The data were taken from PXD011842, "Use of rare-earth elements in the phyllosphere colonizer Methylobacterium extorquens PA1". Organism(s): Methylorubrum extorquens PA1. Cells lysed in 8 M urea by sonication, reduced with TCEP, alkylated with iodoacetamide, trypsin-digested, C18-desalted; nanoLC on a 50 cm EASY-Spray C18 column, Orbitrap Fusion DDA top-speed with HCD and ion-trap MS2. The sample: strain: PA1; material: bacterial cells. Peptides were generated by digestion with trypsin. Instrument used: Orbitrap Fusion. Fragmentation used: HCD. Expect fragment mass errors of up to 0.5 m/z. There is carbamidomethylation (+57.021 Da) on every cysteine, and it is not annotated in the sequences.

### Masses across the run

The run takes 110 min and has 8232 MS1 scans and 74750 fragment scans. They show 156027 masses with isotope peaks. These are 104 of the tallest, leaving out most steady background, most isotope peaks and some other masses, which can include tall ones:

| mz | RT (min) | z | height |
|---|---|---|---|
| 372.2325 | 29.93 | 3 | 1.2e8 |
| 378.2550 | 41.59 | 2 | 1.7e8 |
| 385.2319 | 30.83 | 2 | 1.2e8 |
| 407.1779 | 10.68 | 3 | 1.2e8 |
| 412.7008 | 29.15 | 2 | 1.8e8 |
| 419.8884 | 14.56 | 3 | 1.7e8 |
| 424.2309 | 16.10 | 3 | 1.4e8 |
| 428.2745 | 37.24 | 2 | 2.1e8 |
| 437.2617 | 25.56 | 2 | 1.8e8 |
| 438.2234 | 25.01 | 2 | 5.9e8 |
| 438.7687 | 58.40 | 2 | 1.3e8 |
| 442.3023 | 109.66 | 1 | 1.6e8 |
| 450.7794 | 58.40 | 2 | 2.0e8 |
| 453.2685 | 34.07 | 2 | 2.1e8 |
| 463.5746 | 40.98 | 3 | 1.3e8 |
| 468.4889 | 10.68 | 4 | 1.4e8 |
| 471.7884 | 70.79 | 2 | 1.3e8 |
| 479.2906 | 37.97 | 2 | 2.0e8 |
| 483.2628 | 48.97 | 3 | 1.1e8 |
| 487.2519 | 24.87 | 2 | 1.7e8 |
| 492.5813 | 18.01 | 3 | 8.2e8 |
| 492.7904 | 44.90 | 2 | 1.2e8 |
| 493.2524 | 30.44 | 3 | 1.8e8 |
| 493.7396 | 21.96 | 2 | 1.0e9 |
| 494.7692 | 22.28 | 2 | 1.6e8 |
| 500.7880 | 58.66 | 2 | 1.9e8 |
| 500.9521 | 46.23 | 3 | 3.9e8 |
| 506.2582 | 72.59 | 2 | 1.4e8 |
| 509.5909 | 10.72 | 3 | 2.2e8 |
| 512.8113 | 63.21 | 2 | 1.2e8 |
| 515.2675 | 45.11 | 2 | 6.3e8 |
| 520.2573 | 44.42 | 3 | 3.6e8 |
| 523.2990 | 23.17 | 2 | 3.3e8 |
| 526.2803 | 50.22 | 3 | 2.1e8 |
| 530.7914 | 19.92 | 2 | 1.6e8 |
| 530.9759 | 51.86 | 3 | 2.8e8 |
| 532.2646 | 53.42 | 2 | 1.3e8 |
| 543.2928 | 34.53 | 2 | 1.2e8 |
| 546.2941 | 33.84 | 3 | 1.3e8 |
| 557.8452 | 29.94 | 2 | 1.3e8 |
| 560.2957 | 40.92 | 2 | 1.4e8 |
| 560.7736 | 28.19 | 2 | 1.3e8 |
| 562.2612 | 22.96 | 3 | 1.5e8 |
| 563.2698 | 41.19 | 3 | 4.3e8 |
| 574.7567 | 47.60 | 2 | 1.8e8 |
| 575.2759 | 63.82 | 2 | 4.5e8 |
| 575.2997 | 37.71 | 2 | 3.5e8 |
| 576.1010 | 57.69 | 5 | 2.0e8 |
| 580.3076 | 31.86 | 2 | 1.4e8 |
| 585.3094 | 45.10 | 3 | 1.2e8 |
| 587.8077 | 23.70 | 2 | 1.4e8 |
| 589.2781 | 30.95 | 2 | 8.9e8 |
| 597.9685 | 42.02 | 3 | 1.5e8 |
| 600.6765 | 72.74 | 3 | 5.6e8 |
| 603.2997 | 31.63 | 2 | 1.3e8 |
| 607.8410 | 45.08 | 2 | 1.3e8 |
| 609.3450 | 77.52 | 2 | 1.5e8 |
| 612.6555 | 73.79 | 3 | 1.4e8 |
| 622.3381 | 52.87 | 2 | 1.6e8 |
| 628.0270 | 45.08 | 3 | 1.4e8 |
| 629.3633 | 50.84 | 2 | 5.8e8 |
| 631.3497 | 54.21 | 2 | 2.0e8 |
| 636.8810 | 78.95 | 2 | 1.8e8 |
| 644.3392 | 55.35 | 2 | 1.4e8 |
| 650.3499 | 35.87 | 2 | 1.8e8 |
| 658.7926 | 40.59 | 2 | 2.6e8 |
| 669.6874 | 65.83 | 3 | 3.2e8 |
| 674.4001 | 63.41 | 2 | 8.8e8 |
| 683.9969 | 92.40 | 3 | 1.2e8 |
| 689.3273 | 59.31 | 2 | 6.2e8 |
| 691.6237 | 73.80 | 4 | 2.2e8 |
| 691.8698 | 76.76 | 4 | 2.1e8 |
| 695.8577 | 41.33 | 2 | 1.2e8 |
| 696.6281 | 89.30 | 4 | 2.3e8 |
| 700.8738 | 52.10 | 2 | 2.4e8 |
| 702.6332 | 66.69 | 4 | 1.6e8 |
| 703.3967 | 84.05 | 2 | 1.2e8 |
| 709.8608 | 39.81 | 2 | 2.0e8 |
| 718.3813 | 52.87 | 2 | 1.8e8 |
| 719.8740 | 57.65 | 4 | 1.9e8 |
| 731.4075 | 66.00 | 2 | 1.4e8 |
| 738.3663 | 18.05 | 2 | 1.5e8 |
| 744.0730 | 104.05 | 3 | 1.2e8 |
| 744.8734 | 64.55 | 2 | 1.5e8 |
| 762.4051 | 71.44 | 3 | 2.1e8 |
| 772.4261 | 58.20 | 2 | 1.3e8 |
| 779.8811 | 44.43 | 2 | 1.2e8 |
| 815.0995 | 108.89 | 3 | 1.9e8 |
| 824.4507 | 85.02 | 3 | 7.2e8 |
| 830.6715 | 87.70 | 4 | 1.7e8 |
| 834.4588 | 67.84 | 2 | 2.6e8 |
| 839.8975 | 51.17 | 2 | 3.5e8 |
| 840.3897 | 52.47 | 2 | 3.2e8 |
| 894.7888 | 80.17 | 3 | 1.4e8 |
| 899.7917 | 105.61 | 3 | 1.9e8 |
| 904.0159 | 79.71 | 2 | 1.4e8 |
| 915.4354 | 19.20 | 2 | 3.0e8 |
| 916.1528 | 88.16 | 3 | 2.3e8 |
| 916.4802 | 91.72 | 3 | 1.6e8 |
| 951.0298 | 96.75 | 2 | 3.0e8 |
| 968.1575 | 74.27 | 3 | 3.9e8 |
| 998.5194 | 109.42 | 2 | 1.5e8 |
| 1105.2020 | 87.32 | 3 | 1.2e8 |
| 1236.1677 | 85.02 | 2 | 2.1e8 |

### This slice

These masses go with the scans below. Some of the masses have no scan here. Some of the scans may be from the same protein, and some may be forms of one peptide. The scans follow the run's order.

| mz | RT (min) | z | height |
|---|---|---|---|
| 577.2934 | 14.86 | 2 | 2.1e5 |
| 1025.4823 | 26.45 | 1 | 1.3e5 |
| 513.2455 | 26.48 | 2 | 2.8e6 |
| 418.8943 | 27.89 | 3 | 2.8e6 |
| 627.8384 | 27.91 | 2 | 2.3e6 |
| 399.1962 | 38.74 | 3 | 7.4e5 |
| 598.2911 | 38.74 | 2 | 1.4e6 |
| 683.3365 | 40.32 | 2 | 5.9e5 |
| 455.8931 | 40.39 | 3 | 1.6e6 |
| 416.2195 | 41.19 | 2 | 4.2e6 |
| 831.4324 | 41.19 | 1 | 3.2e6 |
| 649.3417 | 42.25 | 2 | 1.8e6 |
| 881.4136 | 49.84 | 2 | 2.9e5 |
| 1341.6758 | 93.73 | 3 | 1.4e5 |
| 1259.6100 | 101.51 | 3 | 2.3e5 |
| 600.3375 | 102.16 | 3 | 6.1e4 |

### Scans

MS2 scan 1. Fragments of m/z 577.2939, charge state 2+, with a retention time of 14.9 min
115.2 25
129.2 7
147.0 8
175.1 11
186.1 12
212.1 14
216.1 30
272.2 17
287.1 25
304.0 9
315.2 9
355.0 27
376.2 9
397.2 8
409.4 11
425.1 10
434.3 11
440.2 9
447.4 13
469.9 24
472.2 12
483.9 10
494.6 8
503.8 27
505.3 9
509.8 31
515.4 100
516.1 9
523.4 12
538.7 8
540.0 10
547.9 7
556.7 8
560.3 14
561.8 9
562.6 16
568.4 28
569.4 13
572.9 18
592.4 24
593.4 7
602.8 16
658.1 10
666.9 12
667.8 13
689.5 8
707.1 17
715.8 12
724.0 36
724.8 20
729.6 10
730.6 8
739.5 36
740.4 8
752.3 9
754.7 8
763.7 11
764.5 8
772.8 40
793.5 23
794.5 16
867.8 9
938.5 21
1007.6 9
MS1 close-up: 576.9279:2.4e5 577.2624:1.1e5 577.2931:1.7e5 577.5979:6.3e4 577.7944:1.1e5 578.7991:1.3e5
Peptide: TNAQFSAMRK
Conf.: high, 99%
Alternative assignments: none close
Assigned peaks: 739.5 = y6 | 216.1 = b2 | 568.4 = parent-H2O++ | 287.1 = b3 | 469.9 = y8++ | 592.4 = y5 | 938.5 = y8 | 434.3 = y3 | 505.3 = y4 | 1007.6 = b9 | 147.0 = y1 | 397.2 = b4-H2O | 740.4 = y6 iso1 | 593.4 = y5 iso1 | 129.2 = y1-H2O

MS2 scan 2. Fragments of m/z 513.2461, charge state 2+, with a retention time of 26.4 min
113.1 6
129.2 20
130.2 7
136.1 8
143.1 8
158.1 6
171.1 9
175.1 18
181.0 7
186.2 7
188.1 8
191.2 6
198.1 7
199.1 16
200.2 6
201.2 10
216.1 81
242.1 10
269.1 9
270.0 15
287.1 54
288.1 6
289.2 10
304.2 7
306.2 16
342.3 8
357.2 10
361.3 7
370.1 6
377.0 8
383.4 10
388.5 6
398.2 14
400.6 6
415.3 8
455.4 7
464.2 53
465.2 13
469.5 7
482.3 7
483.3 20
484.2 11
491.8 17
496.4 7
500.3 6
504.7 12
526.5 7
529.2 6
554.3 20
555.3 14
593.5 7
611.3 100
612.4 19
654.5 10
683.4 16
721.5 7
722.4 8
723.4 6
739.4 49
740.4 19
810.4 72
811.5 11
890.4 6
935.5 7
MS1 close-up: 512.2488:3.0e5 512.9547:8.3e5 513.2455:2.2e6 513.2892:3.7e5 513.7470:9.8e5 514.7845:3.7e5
Relative to scan 1, the neutral mass is about 128.10 Da lighter. Recurring here: scan 1's b2 and b3. Moved by the same mass: scan 1's y3 to 306.2 (y2 here), y5 to 464.2 (y4 here), y6 to 611.3 (y5 here), y8 to 810.4 (y7 here).
Peptide: TNAQFSAMR
Conf.: high, 99%
Alternative assignments: none close
Assigned peaks: 611.3 = y5 | 216.1 = b2 | 810.4 = y7 | 287.1 = b3 | 464.2 = y4 | 739.4 = y6 | 740.4 = y6 iso1 | 612.4 = y5 iso1 | 175.1 = y1 | 199.1 = b2-NH3 | 306.2 = y2 | 270.0 = b3-NH3 | 398.2 = b4-NH3 | 465.2 = y4 iso1 | 811.5 = y7 iso1 | 289.2 = y2-NH3 | 269.1 = b3-H2O | 722.4 = y6-NH3 | 188.1 = a2 | 415.3 = b4 | 198.1 = b2-H2O | 158.1 = y1-NH3

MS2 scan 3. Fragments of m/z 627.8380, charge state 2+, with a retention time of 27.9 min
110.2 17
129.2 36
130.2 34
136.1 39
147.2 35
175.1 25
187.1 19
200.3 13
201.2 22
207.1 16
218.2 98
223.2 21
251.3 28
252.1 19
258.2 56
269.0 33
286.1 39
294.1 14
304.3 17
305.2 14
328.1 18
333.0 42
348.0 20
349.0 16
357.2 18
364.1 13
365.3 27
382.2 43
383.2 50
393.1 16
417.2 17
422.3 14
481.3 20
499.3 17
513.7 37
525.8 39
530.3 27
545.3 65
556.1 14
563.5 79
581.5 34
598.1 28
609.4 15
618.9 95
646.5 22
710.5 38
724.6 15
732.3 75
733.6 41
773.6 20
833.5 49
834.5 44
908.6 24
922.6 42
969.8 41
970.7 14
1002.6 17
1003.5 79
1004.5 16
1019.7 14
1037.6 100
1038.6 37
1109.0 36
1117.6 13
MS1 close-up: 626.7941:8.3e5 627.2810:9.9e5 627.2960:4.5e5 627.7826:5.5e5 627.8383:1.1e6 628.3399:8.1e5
Peptide: ERPLLTPDDAK
Conf.: high, 99%
Alternative assignments: none close
Assigned peaks: 1037.6 = b9 | 218.2 = y2 | 618.9 = parent-H2O++ | 563.5 = y10++ | 545.3 = y5 | 258.2 = a2 | 383.2 = b3 | 333.0 = y3 | 922.6 = b8 | 969.8 = y9 | 286.1 = b2 | 710.5 = b6 | 1038.6 = b9 iso1 | 129.2 = y1-H2O | 147.2 = y1 | 365.3 = b3-H2O | 646.5 = y6 | 201.2 = y2-NH3 | 609.4 = b5 | 970.7 = y9 iso1 | 200.3 = y2-H2O

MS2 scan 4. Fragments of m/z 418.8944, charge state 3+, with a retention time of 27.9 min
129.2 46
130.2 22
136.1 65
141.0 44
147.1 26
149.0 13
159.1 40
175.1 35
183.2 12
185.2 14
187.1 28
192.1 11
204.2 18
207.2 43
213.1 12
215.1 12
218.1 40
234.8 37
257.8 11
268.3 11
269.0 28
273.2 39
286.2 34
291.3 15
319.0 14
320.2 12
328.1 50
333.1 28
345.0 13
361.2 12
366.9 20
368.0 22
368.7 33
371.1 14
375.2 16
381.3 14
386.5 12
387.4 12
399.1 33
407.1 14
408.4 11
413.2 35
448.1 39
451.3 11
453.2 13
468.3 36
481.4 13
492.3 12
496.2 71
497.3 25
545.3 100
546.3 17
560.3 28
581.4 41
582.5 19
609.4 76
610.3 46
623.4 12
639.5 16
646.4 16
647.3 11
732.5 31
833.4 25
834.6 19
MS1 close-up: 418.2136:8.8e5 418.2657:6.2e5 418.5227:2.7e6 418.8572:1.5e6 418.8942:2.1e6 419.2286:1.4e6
Same neutral mass as scan 3, in a different charge state and at about the same time. Recurring here: that scan's b2, b5, y1, y2, y3, y5 and y6.
Peptide: ERPLLTPDDAK
Conf.: high, 99%
Alternative assignments: none close
Assigned peaks: 545.3 = y5 | 609.4 = b5 | 496.2 = b4 | 218.1 = y2 | 448.1 = y4 | 273.2 = y5++ | 413.2 = parent-H2O+++ | 286.2 = b2 | 333.1 = y3 | 269.0 = b2-NH3 | 147.1 = y1 | 497.3 = b4 iso1 | 546.3 = y5 iso1 | 646.4 = y6 | 192.1 = b3++

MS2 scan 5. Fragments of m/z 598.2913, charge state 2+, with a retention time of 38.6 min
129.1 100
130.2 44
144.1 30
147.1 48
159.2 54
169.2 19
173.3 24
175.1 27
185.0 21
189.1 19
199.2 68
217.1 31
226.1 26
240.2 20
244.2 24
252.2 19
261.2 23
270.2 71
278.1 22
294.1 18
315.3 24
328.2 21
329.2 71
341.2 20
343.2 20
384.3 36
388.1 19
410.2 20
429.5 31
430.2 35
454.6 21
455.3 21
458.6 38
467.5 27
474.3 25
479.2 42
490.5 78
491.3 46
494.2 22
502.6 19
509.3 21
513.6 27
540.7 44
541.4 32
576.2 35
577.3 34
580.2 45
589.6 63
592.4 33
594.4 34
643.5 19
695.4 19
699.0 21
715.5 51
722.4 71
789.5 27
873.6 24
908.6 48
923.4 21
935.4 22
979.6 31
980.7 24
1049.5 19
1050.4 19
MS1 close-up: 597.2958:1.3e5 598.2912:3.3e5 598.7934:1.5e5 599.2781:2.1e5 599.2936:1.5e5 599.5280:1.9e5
Peptide: DTAWKDFANK
Conf.: high, 99%
Alternative assignments: none close
Assigned peaks: 129.1 = y1-H2O | 490.5 = y8++ | 722.4 = y6 | 270.2 = b3-H2O | 589.6 = parent-H2O++ | 159.2 = imm(W) | 908.6 = y7 | 147.1 = y1 | 540.7 = y9++ | 479.2 = y4 | 594.4 = y5 | 979.6 = y8 | 217.1 = b2 | 474.3 = b4 | 244.2 = y2-NH3 | 980.7 = y8 iso1 | 261.2 = y2 | 935.4 = b8 | 454.6 = y7++ | 1049.5 = b9 | 189.1 = a2

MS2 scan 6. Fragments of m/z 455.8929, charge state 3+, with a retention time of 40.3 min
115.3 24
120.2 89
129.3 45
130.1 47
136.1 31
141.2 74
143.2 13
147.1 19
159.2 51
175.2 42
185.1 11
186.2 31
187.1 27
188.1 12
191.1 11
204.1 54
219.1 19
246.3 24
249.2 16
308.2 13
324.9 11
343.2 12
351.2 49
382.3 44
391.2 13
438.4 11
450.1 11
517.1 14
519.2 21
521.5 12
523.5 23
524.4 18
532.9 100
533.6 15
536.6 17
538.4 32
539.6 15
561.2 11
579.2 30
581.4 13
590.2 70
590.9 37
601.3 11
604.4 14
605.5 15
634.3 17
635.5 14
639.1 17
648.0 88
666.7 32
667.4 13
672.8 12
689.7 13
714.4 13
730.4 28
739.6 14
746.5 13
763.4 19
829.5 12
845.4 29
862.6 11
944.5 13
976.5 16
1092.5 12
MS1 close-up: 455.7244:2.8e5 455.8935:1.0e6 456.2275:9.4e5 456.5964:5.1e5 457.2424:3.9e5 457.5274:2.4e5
Peptide: ADDTRVEEVFGK
Conf.: high, 99%
Alternative assignments: none close
Assigned peaks: 532.9 = y9++ | 120.2 = imm(F) | 648.0 = y11++ | 590.2 = y10++ | 204.1 = y2 | 159.2 = a2 | 351.2 = y3 | 186.2 = y2-H2O | 579.2 = y5 | 147.1 = y1 | 601.3 = b11-H2O++ | 561.2 = y5-H2O

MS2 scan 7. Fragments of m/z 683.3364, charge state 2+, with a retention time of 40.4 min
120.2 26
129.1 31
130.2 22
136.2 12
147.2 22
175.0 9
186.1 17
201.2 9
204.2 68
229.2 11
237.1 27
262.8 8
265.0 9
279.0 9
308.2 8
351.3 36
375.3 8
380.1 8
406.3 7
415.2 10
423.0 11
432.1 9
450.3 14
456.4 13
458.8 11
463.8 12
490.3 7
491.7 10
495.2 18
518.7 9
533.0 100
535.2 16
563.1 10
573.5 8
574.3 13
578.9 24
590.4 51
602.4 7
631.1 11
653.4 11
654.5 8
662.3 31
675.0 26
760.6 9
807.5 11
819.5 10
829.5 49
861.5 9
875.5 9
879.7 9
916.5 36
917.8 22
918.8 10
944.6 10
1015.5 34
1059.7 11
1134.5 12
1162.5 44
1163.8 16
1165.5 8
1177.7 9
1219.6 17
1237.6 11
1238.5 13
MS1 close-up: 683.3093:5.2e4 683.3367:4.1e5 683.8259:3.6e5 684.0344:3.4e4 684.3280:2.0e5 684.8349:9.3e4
Same neutral mass as scan 6, at another charge and at about the same time. The peaks in common include scan 6's y1, y2, y3, y9++ and y10++.
Peptide: ADDTRVEEVFGK
Conf.: high, 99%
Alternative assignments: none close
Assigned peaks: 533.0 = y9++ | 204.2 = y2 | 590.4 = y10++ | 1162.5 = b10 | 351.3 = y3 | 916.5 = b8 | 1015.5 = b9 | 129.1 = y1-H2O | 120.2 = imm(F) | 147.2 = y1 | 1219.6 = b11 | 450.3 = y4 | 807.5 = y7 | 458.8 = b8++ | 375.3 = a4

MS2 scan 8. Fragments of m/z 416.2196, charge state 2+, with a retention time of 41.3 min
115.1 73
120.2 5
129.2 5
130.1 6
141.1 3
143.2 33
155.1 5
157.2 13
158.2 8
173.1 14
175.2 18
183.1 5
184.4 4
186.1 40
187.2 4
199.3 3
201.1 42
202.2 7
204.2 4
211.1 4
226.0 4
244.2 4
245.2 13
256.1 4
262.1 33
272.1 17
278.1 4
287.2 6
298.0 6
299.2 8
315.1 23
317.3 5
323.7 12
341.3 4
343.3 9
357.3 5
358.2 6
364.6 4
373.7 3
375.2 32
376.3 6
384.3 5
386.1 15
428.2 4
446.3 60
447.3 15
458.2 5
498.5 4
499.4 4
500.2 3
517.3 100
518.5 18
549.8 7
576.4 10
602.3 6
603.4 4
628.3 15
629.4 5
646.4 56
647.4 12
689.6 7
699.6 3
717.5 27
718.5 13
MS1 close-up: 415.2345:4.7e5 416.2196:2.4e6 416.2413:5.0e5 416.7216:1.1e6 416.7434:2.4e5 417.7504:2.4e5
Peptide: NALSAEAR
Conf.: high, 99%
Alternative assignments: none close
Assigned peaks: 446.3 = y4 | 646.4 = y6 | 186.1 = b2 | 375.2 = y3 | 717.5 = y7 | 175.2 = y1 | 447.3 = y4 iso1 | 628.3 = y6-H2O | 718.5 = y7 iso1 | 157.2 = y1-H2O | 647.4 = y6 iso1 | 323.7 = y6++ | 299.2 = b3 | 376.3 = y3 iso1 | 357.3 = y3-H2O | 428.2 = y4-H2O

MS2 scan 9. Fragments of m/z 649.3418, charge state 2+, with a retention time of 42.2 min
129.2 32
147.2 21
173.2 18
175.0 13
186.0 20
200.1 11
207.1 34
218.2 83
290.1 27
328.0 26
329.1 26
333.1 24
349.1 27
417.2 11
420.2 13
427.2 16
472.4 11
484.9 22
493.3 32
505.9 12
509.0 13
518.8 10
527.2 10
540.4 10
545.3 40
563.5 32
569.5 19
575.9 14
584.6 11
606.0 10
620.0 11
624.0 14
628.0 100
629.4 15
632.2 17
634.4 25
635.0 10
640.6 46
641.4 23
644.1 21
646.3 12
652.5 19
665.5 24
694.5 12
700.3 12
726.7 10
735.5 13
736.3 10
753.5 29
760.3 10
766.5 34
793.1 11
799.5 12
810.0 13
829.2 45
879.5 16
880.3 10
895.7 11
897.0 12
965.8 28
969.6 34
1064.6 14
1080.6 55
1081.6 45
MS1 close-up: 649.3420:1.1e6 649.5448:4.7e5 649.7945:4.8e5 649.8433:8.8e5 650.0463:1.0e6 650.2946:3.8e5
Peptide: [+43.0058]-ERPLLTPDDAK
Conf.: low, 50%
Alternative assignments: none close
Assigned peaks: 218.2 = y2 | 1080.6 = b9 | 640.6 = parent-H2O++ | 1081.6 = b9 iso1 | 545.3 = y5 | 969.6 = y9 | 563.5 = y10++ | 129.2 = y1-H2O | 753.5 = b6 | 634.4 = b5-H2O | 333.1 = y3 | 147.2 = y1 | 652.5 = b5 | 173.2 = b1 | 629.4 = y6-NH3 | 735.5 = b6-H2O | 646.3 = y6 | 200.1 = y2-H2O

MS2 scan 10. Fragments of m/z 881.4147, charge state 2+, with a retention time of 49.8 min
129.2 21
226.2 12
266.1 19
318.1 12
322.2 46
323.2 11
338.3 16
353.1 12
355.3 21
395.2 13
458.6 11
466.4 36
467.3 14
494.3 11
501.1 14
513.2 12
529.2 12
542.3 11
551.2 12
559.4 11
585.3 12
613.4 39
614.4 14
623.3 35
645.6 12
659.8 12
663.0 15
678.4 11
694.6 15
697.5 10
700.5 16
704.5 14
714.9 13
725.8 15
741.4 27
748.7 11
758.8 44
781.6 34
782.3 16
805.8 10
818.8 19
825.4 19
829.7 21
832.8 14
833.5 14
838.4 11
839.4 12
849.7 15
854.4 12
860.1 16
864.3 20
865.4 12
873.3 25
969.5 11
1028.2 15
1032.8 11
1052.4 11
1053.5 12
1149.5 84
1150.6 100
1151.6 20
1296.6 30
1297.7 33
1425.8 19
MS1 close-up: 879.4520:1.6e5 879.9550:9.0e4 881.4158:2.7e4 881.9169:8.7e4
Peptide: LSHQFPGGSIDEGDFR
Conf.: high, 99%
Alternative assignments: none close
Assigned peaks: 1149.5 = y11 | 322.2 = y2 | 613.4 = b5 | 466.4 = b4 | 623.3 = y5 | 781.6 = y14++ | 1296.6 = y12 | 338.3 = b3 | 614.4 = b5 iso1 | 467.3 = b4 iso1 | 585.3 = a5 | 494.3 = y4 | 1052.4 = y10

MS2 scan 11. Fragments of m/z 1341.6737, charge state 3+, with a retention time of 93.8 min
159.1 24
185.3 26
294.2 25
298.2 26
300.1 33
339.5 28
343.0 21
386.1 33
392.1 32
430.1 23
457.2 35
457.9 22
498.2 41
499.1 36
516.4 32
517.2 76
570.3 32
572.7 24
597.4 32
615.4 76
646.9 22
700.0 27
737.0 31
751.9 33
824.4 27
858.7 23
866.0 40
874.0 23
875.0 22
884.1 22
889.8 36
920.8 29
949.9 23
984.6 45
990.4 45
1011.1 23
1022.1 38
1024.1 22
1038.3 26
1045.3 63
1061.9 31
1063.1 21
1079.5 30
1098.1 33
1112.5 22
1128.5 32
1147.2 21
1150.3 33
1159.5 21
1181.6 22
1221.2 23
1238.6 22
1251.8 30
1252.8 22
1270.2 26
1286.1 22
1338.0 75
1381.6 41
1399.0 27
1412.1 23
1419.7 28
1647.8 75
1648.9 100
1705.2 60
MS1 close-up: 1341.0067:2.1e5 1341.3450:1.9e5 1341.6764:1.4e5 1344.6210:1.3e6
Peptide: no confident match

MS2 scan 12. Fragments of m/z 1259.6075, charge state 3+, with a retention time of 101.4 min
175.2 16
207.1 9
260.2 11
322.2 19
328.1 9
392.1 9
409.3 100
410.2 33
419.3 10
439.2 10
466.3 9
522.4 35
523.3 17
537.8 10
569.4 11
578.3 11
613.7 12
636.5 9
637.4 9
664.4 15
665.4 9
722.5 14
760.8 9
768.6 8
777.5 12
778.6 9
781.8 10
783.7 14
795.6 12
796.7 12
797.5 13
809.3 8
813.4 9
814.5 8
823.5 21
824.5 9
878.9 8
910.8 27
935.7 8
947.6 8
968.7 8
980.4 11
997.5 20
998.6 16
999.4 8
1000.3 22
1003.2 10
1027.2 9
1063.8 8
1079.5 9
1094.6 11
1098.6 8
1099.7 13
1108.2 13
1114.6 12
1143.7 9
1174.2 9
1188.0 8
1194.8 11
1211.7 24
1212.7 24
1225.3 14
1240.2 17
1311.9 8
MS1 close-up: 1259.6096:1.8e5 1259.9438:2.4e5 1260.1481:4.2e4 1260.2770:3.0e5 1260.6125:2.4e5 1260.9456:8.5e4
Peptide: QAGAATLSLPSNESYAAMQTGACDAVLTSSTSLISFR
Conf.: fairly high, 90%
Alternative assignments: none close
Assigned peaks: 409.3 = y3 | 522.4 = y4 | 410.2 = y3 iso1 | 1212.7 = a13 | 1211.7 = y11 | 823.5 = y7 | 322.2 = y2 | 175.2 = y1 | 1225.3 = b25-H2O++ | 722.5 = y6 | 1094.6 = b12-NH3 | 813.4 = b9 | 824.5 = y7 iso1 | 1098.6 = y10

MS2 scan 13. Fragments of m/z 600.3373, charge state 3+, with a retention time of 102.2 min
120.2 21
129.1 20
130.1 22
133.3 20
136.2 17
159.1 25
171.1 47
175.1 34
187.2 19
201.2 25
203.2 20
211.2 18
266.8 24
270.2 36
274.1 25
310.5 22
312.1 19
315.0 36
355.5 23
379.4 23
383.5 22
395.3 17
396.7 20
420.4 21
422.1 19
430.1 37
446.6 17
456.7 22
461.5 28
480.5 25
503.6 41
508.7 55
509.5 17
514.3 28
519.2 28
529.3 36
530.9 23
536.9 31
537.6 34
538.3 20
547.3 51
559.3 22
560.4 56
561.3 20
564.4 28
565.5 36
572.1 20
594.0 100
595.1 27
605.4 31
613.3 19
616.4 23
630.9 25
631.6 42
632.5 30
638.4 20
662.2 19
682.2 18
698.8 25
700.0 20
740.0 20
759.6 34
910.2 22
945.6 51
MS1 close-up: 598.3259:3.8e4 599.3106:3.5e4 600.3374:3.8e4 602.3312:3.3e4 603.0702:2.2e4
Peptide: GIVLVSWVWQAGGIASR
Conf.: high, 99%
Alternative assignments: none close
Assigned peaks: 560.4 = y6 | 945.6 = y9 | 171.1 = b2 | 631.6 = y7 | 503.6 = y5 | 270.2 = b3 | 175.1 = y1 | 759.6 = y8 | 159.1 = imm(W) | 383.5 = b4 | 561.3 = y6 iso1 | 613.3 = y7-H2O

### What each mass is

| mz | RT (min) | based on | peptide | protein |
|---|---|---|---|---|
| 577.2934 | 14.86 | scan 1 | TNAQFSAMRK | dctP |
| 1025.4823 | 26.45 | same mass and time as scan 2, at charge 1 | TNAQFSAMR | dctP |
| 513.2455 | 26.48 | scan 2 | TNAQFSAMR | dctP |
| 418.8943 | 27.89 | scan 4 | ERPLLTPDDAK | dctP |
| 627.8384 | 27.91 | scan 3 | ERPLLTPDDAK | dctP |
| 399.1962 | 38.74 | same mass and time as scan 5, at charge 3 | DTAWKDFANK | dctP |
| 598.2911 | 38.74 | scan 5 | DTAWKDFANK | dctP |
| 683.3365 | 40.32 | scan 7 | ADDTRVEEVFGK | dctP |
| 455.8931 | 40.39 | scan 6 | ADDTRVEEVFGK | dctP |
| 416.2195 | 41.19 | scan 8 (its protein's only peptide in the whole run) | NALSAEAR | Flotillin family protein (A0AAX3WIN5) (rests on one peptide) |
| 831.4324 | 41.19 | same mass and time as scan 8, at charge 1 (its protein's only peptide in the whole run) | NALSAEAR | Flotillin family protein (A0AAX3WIN5) (rests on one peptide) |
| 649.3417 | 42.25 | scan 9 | [+43.0058]-ERPLLTPDDAK (only a guess) | dctP, if the peptide is right |
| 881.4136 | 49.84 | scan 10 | LSHQFPGGSIDEGDFR | dctP |
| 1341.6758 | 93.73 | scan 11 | not assigned | - |
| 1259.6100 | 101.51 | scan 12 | QAGAATLSLPSNESYAAMQTGACDAVLTSSTSLISFR | dctP |
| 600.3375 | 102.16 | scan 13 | GIVLVSWVWQAGGIASR | dctP |

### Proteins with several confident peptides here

- Scans 1, 2, 3, 4, 5, 6, 7, 10, 12 and 13: 8 peptides of C4-dicarboxylate ABC transporter (dctP, A0A1S1P477, Methylorubrum extorquens). These scans cover residues 34-49, 81-90, 145-172, 189-225, 283-294 and 316-325 of its 340 residues. Scan 9 may belong here too.